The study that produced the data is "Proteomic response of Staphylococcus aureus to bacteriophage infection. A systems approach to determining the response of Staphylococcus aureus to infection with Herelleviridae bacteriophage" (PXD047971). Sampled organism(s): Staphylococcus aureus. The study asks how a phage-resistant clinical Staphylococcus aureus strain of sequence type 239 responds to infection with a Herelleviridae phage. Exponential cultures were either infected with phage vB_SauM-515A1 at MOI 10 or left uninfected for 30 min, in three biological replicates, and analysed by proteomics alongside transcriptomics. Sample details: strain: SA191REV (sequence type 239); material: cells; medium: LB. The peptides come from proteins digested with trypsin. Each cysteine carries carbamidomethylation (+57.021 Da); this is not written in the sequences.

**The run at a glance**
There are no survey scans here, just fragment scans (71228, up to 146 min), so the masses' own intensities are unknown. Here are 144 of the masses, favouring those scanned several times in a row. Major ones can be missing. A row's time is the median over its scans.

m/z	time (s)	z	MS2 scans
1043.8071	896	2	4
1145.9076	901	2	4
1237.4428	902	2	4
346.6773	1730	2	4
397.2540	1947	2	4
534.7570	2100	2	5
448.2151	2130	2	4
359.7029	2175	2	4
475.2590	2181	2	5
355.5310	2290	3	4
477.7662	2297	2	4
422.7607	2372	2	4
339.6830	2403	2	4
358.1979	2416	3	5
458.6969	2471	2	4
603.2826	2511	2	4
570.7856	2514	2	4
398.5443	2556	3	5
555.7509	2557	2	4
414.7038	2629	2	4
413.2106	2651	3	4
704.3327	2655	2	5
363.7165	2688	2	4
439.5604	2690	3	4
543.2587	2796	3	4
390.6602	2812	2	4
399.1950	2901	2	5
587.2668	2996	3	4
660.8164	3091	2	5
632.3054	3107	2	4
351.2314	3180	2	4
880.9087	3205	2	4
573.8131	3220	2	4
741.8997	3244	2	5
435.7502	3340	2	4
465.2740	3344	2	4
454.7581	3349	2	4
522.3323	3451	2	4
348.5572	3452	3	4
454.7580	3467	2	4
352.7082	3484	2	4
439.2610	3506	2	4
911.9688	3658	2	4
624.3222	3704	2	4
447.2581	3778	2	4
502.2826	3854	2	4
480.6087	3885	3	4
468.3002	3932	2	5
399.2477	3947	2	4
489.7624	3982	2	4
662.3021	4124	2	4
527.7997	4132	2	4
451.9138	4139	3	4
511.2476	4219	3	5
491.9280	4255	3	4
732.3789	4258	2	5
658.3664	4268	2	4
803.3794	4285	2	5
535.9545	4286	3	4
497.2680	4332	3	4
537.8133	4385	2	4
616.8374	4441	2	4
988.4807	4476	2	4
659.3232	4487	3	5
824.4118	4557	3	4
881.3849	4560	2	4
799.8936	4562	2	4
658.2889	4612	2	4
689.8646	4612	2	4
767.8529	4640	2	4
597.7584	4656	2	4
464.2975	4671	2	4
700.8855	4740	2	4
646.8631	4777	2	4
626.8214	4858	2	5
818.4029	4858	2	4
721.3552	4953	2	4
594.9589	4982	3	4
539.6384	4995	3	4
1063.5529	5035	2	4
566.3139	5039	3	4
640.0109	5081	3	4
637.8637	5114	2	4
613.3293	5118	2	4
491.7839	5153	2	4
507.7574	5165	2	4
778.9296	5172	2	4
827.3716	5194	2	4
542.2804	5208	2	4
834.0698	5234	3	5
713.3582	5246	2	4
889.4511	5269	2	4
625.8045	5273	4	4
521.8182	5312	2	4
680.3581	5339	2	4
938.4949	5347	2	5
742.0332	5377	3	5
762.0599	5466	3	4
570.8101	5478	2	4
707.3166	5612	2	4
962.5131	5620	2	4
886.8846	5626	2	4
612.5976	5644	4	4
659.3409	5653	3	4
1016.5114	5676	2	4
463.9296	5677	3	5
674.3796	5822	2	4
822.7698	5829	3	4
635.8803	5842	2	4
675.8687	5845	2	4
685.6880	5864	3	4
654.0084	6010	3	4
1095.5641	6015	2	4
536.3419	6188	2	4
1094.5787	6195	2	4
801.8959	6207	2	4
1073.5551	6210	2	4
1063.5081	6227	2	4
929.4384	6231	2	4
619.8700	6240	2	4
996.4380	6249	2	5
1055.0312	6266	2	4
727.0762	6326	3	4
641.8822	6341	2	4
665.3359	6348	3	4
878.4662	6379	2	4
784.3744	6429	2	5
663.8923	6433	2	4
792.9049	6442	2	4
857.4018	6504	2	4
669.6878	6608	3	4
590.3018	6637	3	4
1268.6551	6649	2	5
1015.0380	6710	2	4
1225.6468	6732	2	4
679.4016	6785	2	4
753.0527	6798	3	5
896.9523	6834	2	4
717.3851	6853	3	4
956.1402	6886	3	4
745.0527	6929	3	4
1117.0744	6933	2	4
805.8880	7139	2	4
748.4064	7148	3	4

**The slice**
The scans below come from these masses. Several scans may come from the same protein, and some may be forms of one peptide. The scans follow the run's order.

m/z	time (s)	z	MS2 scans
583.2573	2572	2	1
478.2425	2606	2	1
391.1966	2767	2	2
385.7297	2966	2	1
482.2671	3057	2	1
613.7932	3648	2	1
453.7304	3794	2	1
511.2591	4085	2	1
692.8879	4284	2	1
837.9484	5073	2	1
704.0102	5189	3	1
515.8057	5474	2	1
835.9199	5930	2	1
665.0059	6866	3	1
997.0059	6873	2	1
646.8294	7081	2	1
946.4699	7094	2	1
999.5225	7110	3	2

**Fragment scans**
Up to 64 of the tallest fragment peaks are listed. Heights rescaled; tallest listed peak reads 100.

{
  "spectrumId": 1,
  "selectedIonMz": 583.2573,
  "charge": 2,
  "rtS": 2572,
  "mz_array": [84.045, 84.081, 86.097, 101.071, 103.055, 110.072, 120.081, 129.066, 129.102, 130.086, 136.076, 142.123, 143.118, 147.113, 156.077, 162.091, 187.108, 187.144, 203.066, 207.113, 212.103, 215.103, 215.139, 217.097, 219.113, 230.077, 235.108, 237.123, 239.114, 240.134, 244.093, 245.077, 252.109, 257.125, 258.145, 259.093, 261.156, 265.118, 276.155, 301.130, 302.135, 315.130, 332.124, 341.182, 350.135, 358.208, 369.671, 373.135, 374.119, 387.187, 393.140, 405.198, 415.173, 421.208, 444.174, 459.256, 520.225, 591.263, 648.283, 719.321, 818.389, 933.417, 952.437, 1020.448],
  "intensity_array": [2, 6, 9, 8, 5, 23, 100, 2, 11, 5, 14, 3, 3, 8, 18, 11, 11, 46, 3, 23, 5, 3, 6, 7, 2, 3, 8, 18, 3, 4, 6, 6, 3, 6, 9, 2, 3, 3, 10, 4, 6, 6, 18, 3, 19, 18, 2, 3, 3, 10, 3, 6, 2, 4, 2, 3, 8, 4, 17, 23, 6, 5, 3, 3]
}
Fragment assignments: {"imm H": 110.07, "imm Y": 136.08, "y1": 156.08, "a2": 237.12, "y2-H2O": 239.11, "y2": 257.13, "b2": 265.12, "y6++": 369.67}
Rank 1: TYYHNMVTH
P(correct): 50%
Source protein: Oligopeptidase F (Q84AN9), if the peptide is right

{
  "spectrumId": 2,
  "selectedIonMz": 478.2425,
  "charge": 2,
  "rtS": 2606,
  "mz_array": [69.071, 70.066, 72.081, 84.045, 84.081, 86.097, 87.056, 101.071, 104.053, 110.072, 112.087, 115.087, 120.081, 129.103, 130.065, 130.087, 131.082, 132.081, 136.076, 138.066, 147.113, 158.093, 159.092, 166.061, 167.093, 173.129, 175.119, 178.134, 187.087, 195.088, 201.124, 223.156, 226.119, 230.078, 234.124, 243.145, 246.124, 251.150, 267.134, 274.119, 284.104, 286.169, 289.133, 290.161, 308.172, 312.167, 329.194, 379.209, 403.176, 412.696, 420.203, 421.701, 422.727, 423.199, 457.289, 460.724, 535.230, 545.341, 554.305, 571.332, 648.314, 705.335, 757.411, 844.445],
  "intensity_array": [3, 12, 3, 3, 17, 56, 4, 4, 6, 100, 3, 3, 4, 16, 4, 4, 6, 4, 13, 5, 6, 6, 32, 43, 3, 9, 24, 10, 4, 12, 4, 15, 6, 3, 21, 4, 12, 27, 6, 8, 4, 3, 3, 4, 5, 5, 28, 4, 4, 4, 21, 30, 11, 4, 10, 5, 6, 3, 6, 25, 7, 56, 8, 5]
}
Fragment assignments: {"imm L/I": 86.10, "imm N": 87.06, "imm M": 104.05, "imm H": 110.07, "imm R-NH3": 112.09, "y1-NH3": 158.09, "int. HG-CO": 167.09, "y1": 175.12, "int. HG": 195.09, "a2": 223.16, "int. DN": 230.08, "b2": 251.15, "y2-NH3": 289.13, "b3-H2O": 290.16, "b3": 308.17, "y3-NH3": 403.18, "y7-H2O++": 412.70, "y3": 420.20, "y7++": 421.70, "int. HGLD": 423.20, "y4": 535.23, "y5": 648.31, "y6": 705.34}
Rank 1: IHGLDNMR
P(correct): 99%
Source protein: Oligopeptidase F (Q84AN9)

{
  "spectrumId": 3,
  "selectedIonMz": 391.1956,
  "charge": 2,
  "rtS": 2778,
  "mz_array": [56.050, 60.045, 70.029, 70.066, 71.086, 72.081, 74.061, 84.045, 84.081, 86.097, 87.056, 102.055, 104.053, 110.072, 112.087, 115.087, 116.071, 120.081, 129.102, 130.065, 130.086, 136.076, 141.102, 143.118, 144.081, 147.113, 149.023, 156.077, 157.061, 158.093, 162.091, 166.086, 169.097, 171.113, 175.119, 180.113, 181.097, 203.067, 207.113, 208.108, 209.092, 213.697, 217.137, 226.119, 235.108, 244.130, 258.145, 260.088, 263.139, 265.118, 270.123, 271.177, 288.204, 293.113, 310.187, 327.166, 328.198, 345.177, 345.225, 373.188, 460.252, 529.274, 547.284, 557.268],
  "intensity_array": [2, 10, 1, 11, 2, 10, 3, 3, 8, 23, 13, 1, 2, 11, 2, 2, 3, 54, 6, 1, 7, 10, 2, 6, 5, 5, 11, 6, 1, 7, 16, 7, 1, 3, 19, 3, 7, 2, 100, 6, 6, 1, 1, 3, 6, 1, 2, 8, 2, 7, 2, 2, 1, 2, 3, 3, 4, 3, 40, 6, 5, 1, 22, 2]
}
Fragment assignments: {"a1": 60.05, "imm L/I": 86.10, "imm R-NH3": 112.09, "imm F": 120.08, "int. GI-CO": 143.12, "y1-NH3": 158.09, "int. GI": 171.11, "y1": 175.12, "int. SD": 203.07, "a2": 207.11, "b2": 235.11, "int. SDG": 260.09, "y2-NH3": 271.18, "y2": 288.20, "y3-NH3": 328.20, "y3": 345.23, "y4": 460.25, "y5-H2O": 529.27, "y5": 547.28}
Rank 1: SFSDGIR
P(correct): 98%
Source protein: Oligopeptidase F (Q84AN9)

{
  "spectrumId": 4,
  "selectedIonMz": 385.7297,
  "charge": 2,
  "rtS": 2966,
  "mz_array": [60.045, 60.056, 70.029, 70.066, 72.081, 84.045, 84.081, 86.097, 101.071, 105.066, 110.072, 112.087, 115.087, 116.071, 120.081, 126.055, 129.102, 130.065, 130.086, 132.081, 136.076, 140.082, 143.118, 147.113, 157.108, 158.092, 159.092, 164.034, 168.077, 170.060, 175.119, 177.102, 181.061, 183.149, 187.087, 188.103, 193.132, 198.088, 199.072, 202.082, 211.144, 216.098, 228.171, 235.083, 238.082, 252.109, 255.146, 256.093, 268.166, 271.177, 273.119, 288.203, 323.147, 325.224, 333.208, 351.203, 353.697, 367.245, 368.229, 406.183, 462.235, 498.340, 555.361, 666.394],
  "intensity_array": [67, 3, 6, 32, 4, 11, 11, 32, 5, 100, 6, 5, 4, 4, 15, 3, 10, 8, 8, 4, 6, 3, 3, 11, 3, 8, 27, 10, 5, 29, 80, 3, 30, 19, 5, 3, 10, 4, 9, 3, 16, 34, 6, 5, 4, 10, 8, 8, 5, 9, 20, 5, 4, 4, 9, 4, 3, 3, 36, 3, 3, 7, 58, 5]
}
Fragment assignments: {"a1": 60.05, "imm P": 70.07, "imm Q-NH3": 84.05, "imm L/I": 86.10, "imm Q": 101.07, "imm R-NH3": 112.09, "y1-H2O": 157.11, "y1-NH3": 158.09, "y1": 175.12, "int. LP-CO": 183.15, "a2": 188.10, "b2-H2O": 198.09, "b2-NH3": 199.07, "int. LP": 211.14, "b2": 216.10, "b3-NH3": 256.09, "int. GLP": 268.17, "y2-NH3": 271.18, "b3": 273.12, "y2": 288.20, "y3-H2O": 367.25, "y3-NH3": 368.23, "y4": 498.34, "y5": 555.36, "y6-NH3": 666.39}
Rank 1: SQGLPLR
P(correct): 95%
Source protein: Oligopeptidase F (Q84AN9)

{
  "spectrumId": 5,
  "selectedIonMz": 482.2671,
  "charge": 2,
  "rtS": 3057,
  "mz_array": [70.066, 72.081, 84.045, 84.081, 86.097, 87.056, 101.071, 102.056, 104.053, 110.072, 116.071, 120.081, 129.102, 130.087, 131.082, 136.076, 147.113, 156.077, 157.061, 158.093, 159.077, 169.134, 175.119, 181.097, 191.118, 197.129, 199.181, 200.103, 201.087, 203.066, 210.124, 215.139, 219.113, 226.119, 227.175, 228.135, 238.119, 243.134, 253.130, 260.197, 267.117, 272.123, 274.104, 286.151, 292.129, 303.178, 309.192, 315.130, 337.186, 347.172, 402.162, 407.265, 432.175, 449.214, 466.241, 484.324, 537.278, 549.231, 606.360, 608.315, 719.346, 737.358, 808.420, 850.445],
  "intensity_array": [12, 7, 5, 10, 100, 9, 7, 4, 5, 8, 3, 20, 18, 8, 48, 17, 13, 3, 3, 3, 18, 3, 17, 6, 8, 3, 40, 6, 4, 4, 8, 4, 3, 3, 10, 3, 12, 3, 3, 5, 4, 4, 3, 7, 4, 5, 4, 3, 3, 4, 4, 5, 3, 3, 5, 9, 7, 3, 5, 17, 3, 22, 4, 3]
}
Fragment assignments: {"imm E-H2O": 84.05, "imm L/I": 86.10, "imm Q": 101.07, "imm E": 102.06, "imm Y": 136.08, "y1-NH3": 158.09, "y1": 175.12, "a2": 199.18, "int. EA": 201.09, "int. LE-CO": 215.14, "b2": 227.18, "int. LE": 243.13, "int. EAA": 272.12, "y2-NH3": 286.15, "int. YQ": 292.13, "y2": 303.18, "y3-NH3": 449.21, "y3": 466.24, "y4": 537.28, "y5": 608.32, "y6-H2O": 719.35, "y6": 737.36, "y7": 850.45}
Rank 1: LLEAAYQR
P(correct): 99%
Source protein: Oligopeptidase F (Q84AN9)

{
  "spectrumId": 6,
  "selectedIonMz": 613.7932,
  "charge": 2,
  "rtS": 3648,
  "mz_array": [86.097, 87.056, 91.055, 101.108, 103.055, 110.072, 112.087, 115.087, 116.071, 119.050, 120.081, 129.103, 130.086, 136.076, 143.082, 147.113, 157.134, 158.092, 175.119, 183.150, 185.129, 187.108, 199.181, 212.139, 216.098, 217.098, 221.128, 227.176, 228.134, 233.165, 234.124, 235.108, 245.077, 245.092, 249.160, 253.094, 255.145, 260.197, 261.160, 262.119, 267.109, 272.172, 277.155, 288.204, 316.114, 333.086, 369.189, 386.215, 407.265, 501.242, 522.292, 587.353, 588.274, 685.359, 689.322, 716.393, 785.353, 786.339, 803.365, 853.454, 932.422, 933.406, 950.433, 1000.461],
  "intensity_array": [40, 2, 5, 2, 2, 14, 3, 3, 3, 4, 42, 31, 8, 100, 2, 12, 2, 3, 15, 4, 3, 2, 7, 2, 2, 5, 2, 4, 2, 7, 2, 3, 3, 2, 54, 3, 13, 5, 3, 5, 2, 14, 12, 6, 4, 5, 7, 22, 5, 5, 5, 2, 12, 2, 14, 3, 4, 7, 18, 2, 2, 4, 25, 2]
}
Fragment assignments: {"imm L/I": 86.10, "imm N": 87.06, "imm R-NH3": 112.09, "imm F": 120.08, "imm Y": 136.08, "y1-NH3": 158.09, "y1": 175.12, "int. NT": 216.10, "int. LF-CO": 233.17, "int. FN-CO": 234.12, "a2": 249.16, "y2-NH3": 255.15, "int. LF": 261.16, "int. FN": 262.12, "y2": 272.17, "b2": 277.16, "y3-NH3": 369.19, "y3": 386.22, "y4": 501.24, "y5": 588.27, "y6": 689.32, "y7-H2O": 785.35, "y7-NH3": 786.34, "y7": 803.37, "y8-H2O": 932.42, "y8-NH3": 933.41, "y8": 950.43}
Rank 1: YLFNTSDNPR
P(correct): 99%
Source protein: Oligopeptidase F (Q84AN9)

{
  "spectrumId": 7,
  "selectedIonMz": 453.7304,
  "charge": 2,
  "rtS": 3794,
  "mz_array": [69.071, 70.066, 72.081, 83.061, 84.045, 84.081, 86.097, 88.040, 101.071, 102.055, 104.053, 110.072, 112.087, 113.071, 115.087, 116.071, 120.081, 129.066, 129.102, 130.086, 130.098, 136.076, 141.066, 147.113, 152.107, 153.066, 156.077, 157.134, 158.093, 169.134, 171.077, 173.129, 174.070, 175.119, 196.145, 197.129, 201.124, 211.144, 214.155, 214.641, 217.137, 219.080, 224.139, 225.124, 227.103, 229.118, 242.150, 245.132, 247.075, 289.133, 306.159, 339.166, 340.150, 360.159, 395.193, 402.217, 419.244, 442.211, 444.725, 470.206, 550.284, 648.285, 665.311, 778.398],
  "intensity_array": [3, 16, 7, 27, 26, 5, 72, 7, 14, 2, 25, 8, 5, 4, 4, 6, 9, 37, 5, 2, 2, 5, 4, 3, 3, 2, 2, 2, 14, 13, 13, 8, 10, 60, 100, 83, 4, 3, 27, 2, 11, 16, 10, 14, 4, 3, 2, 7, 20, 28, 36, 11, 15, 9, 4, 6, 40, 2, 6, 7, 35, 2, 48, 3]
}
Fragment assignments: {"imm Q-NH3": 84.05, "imm L/I": 86.10, "imm D": 88.04, "a1": 101.07, "imm M": 104.05, "imm R-NH3": 112.09, "y1-NH3": 158.09, "y1": 175.12, "int. ID-CO": 201.12, "a2": 214.16, "int. MI-CO": 217.14, "int. DM-CO": 219.08, "b2-H2O": 224.14, "b2-NH3": 225.12, "int. ID": 229.12, "b2": 242.15, "int. MI": 245.13, "int. DM": 247.08, "y2-NH3": 289.13, "y2": 306.16, "b3-H2O": 339.17, "b3-NH3": 340.15, "int. IDM": 360.16, "y3-NH3": 402.22, "y3": 419.24, "p-H2O++": 444.73, "b4-H2O": 470.21, "y4": 550.28, "y5-NH3": 648.29, "y5": 665.31, "y6": 778.40}
Rank 1: QIDMIMR
P(correct): 99%
Source protein: Oligopeptidase F (Q84AN9)

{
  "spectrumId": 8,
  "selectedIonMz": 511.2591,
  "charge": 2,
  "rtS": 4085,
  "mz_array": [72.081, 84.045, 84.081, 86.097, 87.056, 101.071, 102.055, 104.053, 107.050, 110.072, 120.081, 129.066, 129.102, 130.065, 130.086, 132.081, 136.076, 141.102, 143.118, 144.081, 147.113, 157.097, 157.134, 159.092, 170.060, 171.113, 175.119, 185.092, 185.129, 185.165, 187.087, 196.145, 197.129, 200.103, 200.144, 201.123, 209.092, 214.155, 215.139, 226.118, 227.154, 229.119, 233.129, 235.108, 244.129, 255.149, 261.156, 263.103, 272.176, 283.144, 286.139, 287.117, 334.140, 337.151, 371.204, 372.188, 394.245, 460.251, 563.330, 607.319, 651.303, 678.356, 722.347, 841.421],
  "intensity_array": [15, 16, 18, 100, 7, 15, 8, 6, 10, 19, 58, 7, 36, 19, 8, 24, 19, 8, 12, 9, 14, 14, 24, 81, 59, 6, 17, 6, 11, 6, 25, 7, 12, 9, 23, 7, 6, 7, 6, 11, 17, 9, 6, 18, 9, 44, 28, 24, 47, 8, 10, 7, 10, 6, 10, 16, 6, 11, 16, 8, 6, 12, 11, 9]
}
Fragment assignments: {"imm Q-NH3": 84.05, "imm K-NH3": 84.08, "imm L/I": 86.10, "imm N": 87.06, "imm Q": 101.07, "imm F": 120.08, "y1-H2O": 129.10, "y1-NH3": 130.09, "y1": 147.11, "imm W": 159.09, "y2-NH3": 244.13, "y2": 261.16, "a2": 272.18, "int. DFA": 334.14, "y3-H2O": 371.20, "y3-NH3": 372.19, "y4": 460.25, "y5": 607.32, "y6": 722.35}
Rank 1: WIDFAQNK
P(correct): 99%
Source protein: Oligopeptidase F (Q84AN9)

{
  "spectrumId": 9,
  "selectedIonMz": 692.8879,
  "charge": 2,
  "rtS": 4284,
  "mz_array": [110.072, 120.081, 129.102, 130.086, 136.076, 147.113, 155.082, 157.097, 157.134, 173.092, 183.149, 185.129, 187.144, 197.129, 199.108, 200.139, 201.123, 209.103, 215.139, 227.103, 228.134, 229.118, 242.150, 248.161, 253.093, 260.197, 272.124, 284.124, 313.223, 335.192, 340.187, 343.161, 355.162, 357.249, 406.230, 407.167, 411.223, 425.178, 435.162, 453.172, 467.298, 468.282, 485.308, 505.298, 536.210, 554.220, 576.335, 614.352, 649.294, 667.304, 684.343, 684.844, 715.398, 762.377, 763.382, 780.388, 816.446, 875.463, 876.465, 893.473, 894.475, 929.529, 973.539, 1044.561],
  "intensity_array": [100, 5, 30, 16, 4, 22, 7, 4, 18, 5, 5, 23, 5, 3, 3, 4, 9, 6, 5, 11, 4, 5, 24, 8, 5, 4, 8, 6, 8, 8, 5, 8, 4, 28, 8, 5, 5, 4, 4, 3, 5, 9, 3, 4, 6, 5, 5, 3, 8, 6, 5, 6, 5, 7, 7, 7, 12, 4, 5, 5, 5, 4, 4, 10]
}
Fragment assignments: {"y1-H2O": 129.10, "y1-NH3": 130.09, "y1": 147.11, "a2": 157.13, "b2": 185.13, "int. AGV": 228.13, "b3": 242.15, "y2": 260.20, "int. GVD": 272.12, "int. AGVD": 343.16, "int. EQP": 355.16, "y3": 357.25, "y4-H2O": 467.30, "y4-NH3": 468.28, "y4": 485.31, "y5": 614.35, "y6": 715.40, "y7": 816.45, "y8": 929.53, "y9": 1044.56}
Rank 1: IAGVDITTEQPLK
P(correct): 99%
Source protein: Oligopeptidase F (Q84AN9)

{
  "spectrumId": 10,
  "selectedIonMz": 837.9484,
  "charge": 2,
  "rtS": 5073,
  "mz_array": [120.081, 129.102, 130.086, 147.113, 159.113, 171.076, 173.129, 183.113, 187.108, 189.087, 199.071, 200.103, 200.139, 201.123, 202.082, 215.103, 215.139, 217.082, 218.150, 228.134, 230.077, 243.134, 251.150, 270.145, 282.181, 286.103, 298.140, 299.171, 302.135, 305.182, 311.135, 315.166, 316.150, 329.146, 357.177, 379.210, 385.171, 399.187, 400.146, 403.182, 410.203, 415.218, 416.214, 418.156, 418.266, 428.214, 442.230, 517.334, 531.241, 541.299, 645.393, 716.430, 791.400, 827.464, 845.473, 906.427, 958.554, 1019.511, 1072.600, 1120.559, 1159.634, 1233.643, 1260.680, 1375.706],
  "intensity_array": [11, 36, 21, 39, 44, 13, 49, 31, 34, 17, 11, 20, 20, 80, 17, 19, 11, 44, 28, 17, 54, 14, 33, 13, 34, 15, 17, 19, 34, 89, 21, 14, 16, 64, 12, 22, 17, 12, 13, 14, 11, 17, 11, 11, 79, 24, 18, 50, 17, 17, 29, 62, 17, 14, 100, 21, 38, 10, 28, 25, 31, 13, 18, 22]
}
Fragment assignments: {"y1-H2O": 129.10, "y1-NH3": 130.09, "y1": 147.11, "int. SV-CO": 159.11, "int. TS-H2O": 171.08, "a2": 173.13, "b2-H2O": 183.11, "int. SV": 187.11, "int. TS": 189.09, "int. DT-H2O": 199.07, "int. AQ": 200.10, "y2-H2O": 200.14, "b2": 201.12, "int. SN": 202.08, "int. VD": 215.10, "int. IE-CO": 215.14, "int. DT": 217.08, "y2": 218.15, "int. NI": 228.13, "int. IE": 243.13, "b3-H2O": 282.18, "int. VDT-H2O": 298.14, "int. AQV": 299.17, "int. SVD": 302.14, "y3": 305.18, "int. SNI": 315.17, "int. VDT": 316.15, "int. NIE": 357.18, "int. SVDT": 403.18, "b4": 415.22, "int. TSNI": 416.21, "int. DTSN": 418.16, "y4": 418.27, "int. NIEA": 428.21, "y5": 517.33, "y6": 645.39, "y7": 716.43, "y8-H2O": 827.46, "y8": 845.47, "y9": 958.55, "y10": 1072.60, "y11": 1159.63, "y12": 1260.68, "y13": 1375.71}
Rank 1: LSVDTSNIEAQVLSAK
P(correct): 99%
Source protein: Oligopeptidase F (Q84AN9)
Probably mixed in: DNVLLTIDTSGSGLNR (2+), giving b2 230.08, b3 329.15, b4 442.23, y8 791.40, y9 906.43, y10 1019.51, y11 1120.56, y12 1233.64

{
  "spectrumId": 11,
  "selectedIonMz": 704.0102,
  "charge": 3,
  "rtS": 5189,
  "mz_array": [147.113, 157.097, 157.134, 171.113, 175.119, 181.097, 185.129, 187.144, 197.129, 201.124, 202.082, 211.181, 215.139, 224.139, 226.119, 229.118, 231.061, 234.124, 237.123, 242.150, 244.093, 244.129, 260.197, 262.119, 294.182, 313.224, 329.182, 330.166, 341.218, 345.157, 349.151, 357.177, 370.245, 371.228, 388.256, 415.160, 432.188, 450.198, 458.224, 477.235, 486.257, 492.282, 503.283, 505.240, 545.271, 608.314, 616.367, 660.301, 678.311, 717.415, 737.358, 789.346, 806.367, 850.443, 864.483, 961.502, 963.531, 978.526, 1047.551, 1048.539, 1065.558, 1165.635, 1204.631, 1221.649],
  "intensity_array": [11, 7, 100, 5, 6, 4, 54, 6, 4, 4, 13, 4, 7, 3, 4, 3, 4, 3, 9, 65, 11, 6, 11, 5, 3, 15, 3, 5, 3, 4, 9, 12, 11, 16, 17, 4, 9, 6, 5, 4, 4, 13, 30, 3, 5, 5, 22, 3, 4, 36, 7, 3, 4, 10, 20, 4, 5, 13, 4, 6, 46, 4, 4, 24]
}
Compared with scan 5, the neutral mass is about 1146.49 Da heavier. Shared peaks include scan 5's y1, y5, y6 and y7.
Fragment assignments: {"y1": 175.12, "a2": 237.12, "y5": 608.31, "y6": 737.36, "y7": 850.44, "y8": 963.53}
Rank 1: TYYHNMVTHLLEAAYQR
P(correct): 90%
Source protein: Oligopeptidase F (Q84AN9)
Probably mixed in: AIGVSNFTLDQLK (2+), giving y1 147.11, b2 185.13, b3 242.15, y2 260.20, b4 341.22, y3 388.26, y4 503.28, y5 616.37, y6 717.42, y7 864.48, y8 978.53, y9 1065.56, y11 1221.65

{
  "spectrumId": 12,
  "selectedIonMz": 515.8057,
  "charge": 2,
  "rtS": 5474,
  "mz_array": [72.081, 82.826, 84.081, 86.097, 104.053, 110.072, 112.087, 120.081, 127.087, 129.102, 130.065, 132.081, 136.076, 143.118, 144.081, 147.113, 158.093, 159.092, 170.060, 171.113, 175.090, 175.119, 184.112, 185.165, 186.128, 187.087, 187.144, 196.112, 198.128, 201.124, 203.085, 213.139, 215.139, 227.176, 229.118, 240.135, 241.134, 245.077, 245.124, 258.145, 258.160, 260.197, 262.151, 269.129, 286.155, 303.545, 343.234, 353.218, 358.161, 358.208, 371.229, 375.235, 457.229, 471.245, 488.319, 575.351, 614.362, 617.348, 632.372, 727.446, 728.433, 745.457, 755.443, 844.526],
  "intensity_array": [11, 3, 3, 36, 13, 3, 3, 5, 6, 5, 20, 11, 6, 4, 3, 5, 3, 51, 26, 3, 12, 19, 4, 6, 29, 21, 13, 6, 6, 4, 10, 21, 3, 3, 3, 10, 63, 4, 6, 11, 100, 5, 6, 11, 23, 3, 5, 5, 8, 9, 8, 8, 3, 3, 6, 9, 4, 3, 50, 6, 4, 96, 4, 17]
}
Fragment assignments: {"imm V": 72.08, "imm L/I": 86.10, "imm R-NH3": 112.09, "int. IG-CO": 143.12, "y1-NH3": 158.09, "imm W": 159.09, "int. IG": 171.11, "y1": 175.12, "int. SI": 201.12, "int. IL": 227.18, "int. IGS-H2O": 240.14, "y2-NH3": 245.12, "int. IGS": 258.15, "a2": 258.16, "y2": 262.15, "b2": 286.16, "y3-NH3": 358.21, "int. IGSI": 371.23, "y3": 375.24, "y4": 488.32, "y5": 575.35, "y6-H2O": 614.36, "y6": 632.37, "y7-H2O": 727.45, "y7-NH3": 728.43, "y7": 745.46, "y8": 844.53}
Rank 1: WVIGSILSR
P(correct): 99%
Source protein: Oligopeptidase F (Q84AN9)

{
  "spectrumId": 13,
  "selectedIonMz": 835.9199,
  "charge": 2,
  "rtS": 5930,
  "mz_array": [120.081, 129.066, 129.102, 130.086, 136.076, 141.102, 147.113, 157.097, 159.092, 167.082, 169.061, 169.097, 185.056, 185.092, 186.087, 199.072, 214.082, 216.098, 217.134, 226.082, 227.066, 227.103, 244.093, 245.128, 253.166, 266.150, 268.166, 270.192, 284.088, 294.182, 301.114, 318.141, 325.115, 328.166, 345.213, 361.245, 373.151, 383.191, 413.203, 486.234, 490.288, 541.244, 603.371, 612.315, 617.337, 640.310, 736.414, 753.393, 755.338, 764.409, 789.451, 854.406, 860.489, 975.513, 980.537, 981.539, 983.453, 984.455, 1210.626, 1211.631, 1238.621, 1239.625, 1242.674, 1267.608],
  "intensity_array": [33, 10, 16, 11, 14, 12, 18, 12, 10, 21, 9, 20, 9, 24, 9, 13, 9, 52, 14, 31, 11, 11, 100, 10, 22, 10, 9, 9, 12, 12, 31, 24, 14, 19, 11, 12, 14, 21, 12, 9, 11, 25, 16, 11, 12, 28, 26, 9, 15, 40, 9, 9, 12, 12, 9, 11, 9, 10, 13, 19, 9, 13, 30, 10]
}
Fragment assignments: {"y1-H2O": 129.10, "y1-NH3": 130.09, "y1": 147.11, "imm W": 159.09, "a2": 216.10, "b2-H2O": 226.08, "b2-NH3": 227.07, "b2": 244.09, "int. PAV": 268.17, "b3-NH3": 284.09, "b3": 301.11, "y3": 361.25, "int. DAW": 373.15, "int. PAVD": 383.19, "int. DAWL": 486.23, "y4": 490.29, "y5": 603.37, "int. PAVDAW": 640.31, "y6": 789.45, "y7": 860.49, "y8": 975.51, "y11": 1242.67}
Rank 1: NEGQPAVDAWLETLK
P(correct): 99%
Source protein: Oligopeptidase F (Q84AN9)

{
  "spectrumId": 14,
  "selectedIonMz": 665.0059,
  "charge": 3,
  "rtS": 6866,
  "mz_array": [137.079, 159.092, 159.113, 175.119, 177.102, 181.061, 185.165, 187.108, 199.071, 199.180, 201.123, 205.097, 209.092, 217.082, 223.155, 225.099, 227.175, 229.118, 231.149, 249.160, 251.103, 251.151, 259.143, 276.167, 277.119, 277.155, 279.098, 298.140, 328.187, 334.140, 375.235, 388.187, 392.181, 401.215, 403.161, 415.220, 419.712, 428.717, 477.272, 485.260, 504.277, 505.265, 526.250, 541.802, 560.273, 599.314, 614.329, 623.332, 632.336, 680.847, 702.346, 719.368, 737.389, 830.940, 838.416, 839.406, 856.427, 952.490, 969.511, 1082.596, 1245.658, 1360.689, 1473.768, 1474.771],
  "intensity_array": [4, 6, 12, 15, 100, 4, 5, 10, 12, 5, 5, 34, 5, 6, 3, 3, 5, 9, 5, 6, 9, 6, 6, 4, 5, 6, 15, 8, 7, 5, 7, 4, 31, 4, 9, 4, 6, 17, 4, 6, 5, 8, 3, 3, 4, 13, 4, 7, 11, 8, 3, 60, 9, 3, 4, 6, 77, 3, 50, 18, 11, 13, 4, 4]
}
Fragment assignments: {"int. SV-CO": 159.11, "y1": 175.12, "a2": 177.10, "int. SV": 187.11, "int. ES-H2O": 199.07, "int. LL-CO": 199.18, "int. VT": 201.12, "b2": 205.10, "int. ES": 217.08, "int. LH-CO": 223.16, "int. HS": 225.10, "int. LL": 227.18, "int. ID": 229.12, "int. YL-CO": 249.16, "int. DY-CO": 251.10, "int. LH": 251.15, "y2-NH3": 259.14, "y2": 276.17, "int. FE": 277.12, "int. YL": 277.16, "int. DY": 279.10, "int. VID": 328.19, "b3": 334.14, "y3": 375.24, "int. IDY": 392.18, "b4-H2O": 403.16, "int. SVID": 415.22, "y7-H2O++": 419.71, "y7++": 428.72, "y8++": 485.26, "y4": 504.28, "int. IDYL": 505.27, "y9++": 541.80, "y5-H2O": 614.33, "y10++": 623.33, "y5": 632.34, "y11++": 680.85, "y6-NH3": 702.35, "y6": 719.37, "y12++": 737.39, "y7-H2O": 838.42, "y7-NH3": 839.41, "y7": 856.43, "y8-NH3": 952.49, "y8": 969.51, "y9": 1082.60, "y10": 1245.66, "y11": 1360.69, "y12": 1473.77, "y12 13C": 1474.77}
Rank 1: GFESVIDYLLHSQEVTR
P(correct): 99%
Source protein: Oligopeptidase F (Q84AN9)

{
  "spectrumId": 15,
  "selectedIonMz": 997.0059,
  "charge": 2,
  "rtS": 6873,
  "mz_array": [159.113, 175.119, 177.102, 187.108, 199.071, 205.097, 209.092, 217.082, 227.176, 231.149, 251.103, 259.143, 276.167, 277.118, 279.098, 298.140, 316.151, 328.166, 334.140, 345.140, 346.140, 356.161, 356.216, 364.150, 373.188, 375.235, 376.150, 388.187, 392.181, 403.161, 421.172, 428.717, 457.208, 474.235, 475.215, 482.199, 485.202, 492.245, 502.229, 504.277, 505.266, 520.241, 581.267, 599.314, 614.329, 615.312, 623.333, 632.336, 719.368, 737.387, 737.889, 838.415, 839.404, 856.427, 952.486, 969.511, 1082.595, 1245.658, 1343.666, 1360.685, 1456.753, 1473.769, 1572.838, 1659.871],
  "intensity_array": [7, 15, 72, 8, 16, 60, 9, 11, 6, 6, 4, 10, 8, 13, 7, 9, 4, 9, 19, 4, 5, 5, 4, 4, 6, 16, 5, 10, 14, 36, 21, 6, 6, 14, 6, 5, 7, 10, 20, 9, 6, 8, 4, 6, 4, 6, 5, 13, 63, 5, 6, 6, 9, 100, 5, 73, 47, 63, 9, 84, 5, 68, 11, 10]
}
The same neutral mass as scan 14, in a different charge state and at about the same time. Recurring here: that scan's y7, y8, y9, y10, y10++, y11, y12 and y12++.
Fragment assignments: {"int. SV-CO": 159.11, "y1": 175.12, "a2": 177.10, "int. SV": 187.11, "int. ES-H2O": 199.07, "b2": 205.10, "int. ES": 217.08, "int. LL": 227.18, "int. DY-CO": 251.10, "y2-NH3": 259.14, "y2": 276.17, "int. FE": 277.12, "int. DY": 279.10, "int. ESV-H2O": 298.14, "int. ESV": 316.15, "b3": 334.14, "int. SQE": 345.14, "int. FES-H2O": 346.14, "int. FES": 364.15, "y3": 375.24, "int. IDY": 392.18, "b4-H2O": 403.16, "b4": 421.17, "int. HSQE": 482.20, "a5": 492.25, "b5-H2O": 502.23, "y4": 504.28, "int. IDYL": 505.27, "b5": 520.24, "y5-H2O": 614.33, "b6-H2O": 615.31, "y10++": 623.33, "y5": 632.34, "y6": 719.37, "y12++": 737.39, "y12++ 13C": 737.89, "y7-H2O": 838.42, "y7-NH3": 839.40, "y7": 856.43, "y8-NH3": 952.49, "y8": 969.51, "y9": 1082.60, "y10": 1245.66, "b12-H2O": 1343.67, "y11": 1360.69, "y12-NH3": 1456.75, "y12": 1473.77, "y13": 1572.84, "y14": 1659.87}
Rank 1: GFESVIDYLLHSQEVTR
P(correct): 99%
Source protein: Oligopeptidase F (Q84AN9)

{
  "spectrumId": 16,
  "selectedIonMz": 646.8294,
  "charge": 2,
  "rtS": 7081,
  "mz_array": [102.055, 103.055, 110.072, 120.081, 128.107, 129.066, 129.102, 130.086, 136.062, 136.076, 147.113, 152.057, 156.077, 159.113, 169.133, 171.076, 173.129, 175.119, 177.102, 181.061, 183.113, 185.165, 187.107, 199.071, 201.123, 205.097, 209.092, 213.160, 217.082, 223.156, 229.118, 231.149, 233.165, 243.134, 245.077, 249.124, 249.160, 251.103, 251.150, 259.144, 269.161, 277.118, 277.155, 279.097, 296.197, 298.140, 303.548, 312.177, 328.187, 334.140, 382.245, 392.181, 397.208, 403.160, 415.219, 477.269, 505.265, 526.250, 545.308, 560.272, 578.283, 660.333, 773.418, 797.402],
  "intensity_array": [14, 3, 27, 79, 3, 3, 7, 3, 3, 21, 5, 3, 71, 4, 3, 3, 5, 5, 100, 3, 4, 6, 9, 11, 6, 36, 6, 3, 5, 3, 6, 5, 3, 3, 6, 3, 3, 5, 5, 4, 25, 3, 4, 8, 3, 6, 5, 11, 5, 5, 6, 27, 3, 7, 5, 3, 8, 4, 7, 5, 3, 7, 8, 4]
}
Against scan 14, this peptide measures about 700.35 Da lighter. The peaks in common include scan 14's b2 and b3. Shifted by that mass: that scan's y7 to 156.08 (y1 here), y8 to 269.16 (y2 here), y9 to 382.25 (y3 here), y10 to 545.31 (y4 here), y11 to 660.33 (y5 here).
Fragment assignments: {"imm E": 102.06, "imm H": 110.07, "imm F": 120.08, "imm Y": 136.08, "y1": 156.08, "int. SV-CO": 159.11, "a2": 177.10, "int. VI-CO": 185.17, "int. SV": 187.11, "int. ES-H2O": 199.07, "int. ID-CO": 201.12, "b2": 205.10, "int. VI": 213.16, "int. ES": 217.08, "int. ID": 229.12, "int. FE-CO": 249.12, "int. YL-CO": 249.16, "int. DY-CO": 251.10, "y2-H2O": 251.15, "y2": 269.16, "int. FE": 277.12, "int. YL": 277.16, "int. DY": 279.10, "int. VID": 328.19, "b3": 334.14, "y3": 382.25, "int. IDY": 392.18, "b4-H2O": 403.16, "int. SVID": 415.22, "int. IDYL": 505.27, "y4": 545.31, "y5": 660.33, "y6": 773.42}
Rank 1: GFESVIDYLLH
P(correct): 99%
Source protein: Oligopeptidase F (Q84AN9)

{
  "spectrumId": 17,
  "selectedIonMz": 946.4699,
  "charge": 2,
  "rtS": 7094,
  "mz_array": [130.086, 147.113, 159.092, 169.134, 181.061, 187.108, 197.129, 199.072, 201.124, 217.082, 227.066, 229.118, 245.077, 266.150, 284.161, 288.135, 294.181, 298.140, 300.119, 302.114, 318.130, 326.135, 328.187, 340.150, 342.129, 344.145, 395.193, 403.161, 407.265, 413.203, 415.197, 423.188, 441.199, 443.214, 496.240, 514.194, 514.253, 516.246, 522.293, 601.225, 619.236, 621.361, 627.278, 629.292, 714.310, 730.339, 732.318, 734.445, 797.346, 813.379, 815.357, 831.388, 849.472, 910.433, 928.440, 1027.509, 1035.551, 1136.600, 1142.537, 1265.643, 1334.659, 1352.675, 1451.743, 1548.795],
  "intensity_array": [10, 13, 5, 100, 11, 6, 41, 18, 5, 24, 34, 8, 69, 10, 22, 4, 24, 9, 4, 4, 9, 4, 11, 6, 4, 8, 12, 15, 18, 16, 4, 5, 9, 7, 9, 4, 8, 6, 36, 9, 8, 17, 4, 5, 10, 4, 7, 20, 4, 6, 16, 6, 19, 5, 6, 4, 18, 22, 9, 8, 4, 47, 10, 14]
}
Fragment assignments: {"y1-NH3": 130.09, "y1": 147.11, "imm W": 159.09, "int. VP-CO": 169.13, "int. VS": 187.11, "int. VP": 197.13, "int. DL-CO": 201.12, "a2": 217.08, "b2-H2O": 227.07, "int. DL": 229.12, "b2": 245.08, "int. PVS-H2O": 266.15, "int. PVS": 284.16, "int. TW": 288.14, "y2": 294.18, "int. SET-H2O": 300.12, "int. WD": 302.11, "int. SET": 318.13, "b3-H2O": 326.14, "int. DLV": 328.19, "b3": 344.15, "int. TWD": 403.16, "y3": 407.27, "a4": 413.20, "int. WDL": 415.20, "b4-H2O": 423.19, "b4": 441.20, "int. DLVD": 443.21, "int. PVSET": 514.25, "int. TWDL": 516.25, "y4": 522.29, "y5": 621.36, "y6": 734.45, "y7": 849.47, "y8": 1035.55, "y9": 1136.60, "y10": 1265.64, "y11-H2O": 1334.66, "y11": 1352.68, "y12": 1451.74, "y13": 1548.80}
Rank 1: EDVPVSETWDLVDLFK
P(correct): 99%
Source protein: Oligopeptidase F (Q84AN9)

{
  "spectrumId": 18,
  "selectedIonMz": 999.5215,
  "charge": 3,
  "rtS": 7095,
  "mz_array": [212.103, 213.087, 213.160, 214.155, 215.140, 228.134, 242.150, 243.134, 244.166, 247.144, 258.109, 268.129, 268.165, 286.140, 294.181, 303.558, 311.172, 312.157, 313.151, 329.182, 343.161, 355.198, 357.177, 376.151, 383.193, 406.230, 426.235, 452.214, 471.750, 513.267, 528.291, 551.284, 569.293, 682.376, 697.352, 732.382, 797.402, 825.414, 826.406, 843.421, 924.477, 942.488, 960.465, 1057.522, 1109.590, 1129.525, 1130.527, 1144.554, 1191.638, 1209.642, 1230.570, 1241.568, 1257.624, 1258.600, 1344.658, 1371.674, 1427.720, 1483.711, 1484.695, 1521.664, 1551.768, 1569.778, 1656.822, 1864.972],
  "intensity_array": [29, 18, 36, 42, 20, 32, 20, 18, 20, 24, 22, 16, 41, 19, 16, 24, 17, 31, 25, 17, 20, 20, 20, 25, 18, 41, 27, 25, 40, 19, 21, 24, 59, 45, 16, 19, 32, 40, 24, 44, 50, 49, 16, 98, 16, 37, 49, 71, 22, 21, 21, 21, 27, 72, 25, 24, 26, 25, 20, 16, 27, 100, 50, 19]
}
Fragment assignments: {"int. VL": 213.16, "a2": 214.16, "int. TL": 215.14, "int. QV": 228.13, "b2": 242.15, "int. EQ": 258.11, "int. SPT-H2O": 268.13, "int. SPT": 286.14, "b3-H2O": 311.17, "b3-NH3": 312.16, "b3": 329.18, "int. VEQ": 357.18, "int. PYD": 376.15, "b4-NH3": 383.19, "y4": 406.23, "int. PTLN": 426.24, "int. PTLNS": 513.27, "y5-H2O": 551.28, "y5": 569.29, "y6": 682.38, "b7-H2O": 697.35, "y7": 797.40, "b8-H2O": 825.41, "b8": 843.42, "b9-H2O": 924.48, "b9": 942.49, "y8": 960.47, "y9": 1057.52, "b11-NH3": 1109.59, "y10": 1144.55, "b12-H2O": 1209.64, "y11-NH3": 1241.57, "y11": 1258.60, "y12": 1371.67, "y14-H2O": 1551.77, "y14": 1569.78, "y15": 1656.82}
Rank 1: QLSASVEQVLATLSPTLNSPYDLYGTTK
P(correct): 99%
Source protein: Oligopeptidase F (Q84AN9)

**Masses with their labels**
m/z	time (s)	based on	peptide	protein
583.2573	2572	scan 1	TYYHNMVTH (only a guess)	Oligopeptidase F (Q84AN9), if the peptide is right
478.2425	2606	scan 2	IHGLDNMR	Oligopeptidase F (Q84AN9)
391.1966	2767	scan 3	SFSDGIR	Oligopeptidase F (Q84AN9)
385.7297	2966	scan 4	SQGLPLR	Oligopeptidase F (Q84AN9)
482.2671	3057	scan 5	LLEAAYQR	Oligopeptidase F (Q84AN9)
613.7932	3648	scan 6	YLFNTSDNPR	Oligopeptidase F (Q84AN9)
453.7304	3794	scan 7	QIDMIMR	Oligopeptidase F (Q84AN9)
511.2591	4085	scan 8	WIDFAQNK	Oligopeptidase F (Q84AN9)
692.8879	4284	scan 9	IAGVDITTEQPLK	Oligopeptidase F (Q84AN9)
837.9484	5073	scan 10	LSVDTSNIEAQVLSAK	Oligopeptidase F (Q84AN9)
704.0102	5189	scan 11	TYYHNMVTHLLEAAYQR	Oligopeptidase F (Q84AN9)
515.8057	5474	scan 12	WVIGSILSR	Oligopeptidase F (Q84AN9)
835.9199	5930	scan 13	NEGQPAVDAWLETLK	Oligopeptidase F (Q84AN9)
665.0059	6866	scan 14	GFESVIDYLLHSQEVTR	Oligopeptidase F (Q84AN9)
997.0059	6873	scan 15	GFESVIDYLLHSQEVTR	Oligopeptidase F (Q84AN9)
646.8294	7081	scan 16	GFESVIDYLLH	Oligopeptidase F (Q84AN9)
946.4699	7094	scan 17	EDVPVSETWDLVDLFK	Oligopeptidase F (Q84AN9)
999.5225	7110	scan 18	QLSASVEQVLATLSPTLNSPYDLYGTTK	Oligopeptidase F (Q84AN9)

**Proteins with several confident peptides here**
- Scans 2, 3, 4, 5, 6, 7, 8, 9, 10, 11, 12, 13, 14, 15, 16, 17 and 18: 16 peptides of Oligopeptidase F (Q84AN9). These scans cover residues 12-34, 92-107, 157-184, 226-232, 257-273, 279-285, 301-308, 356-363, 438-447, 451-476, 550-564 and 577-589 of its 614 residues. Scan 1 may belong here too.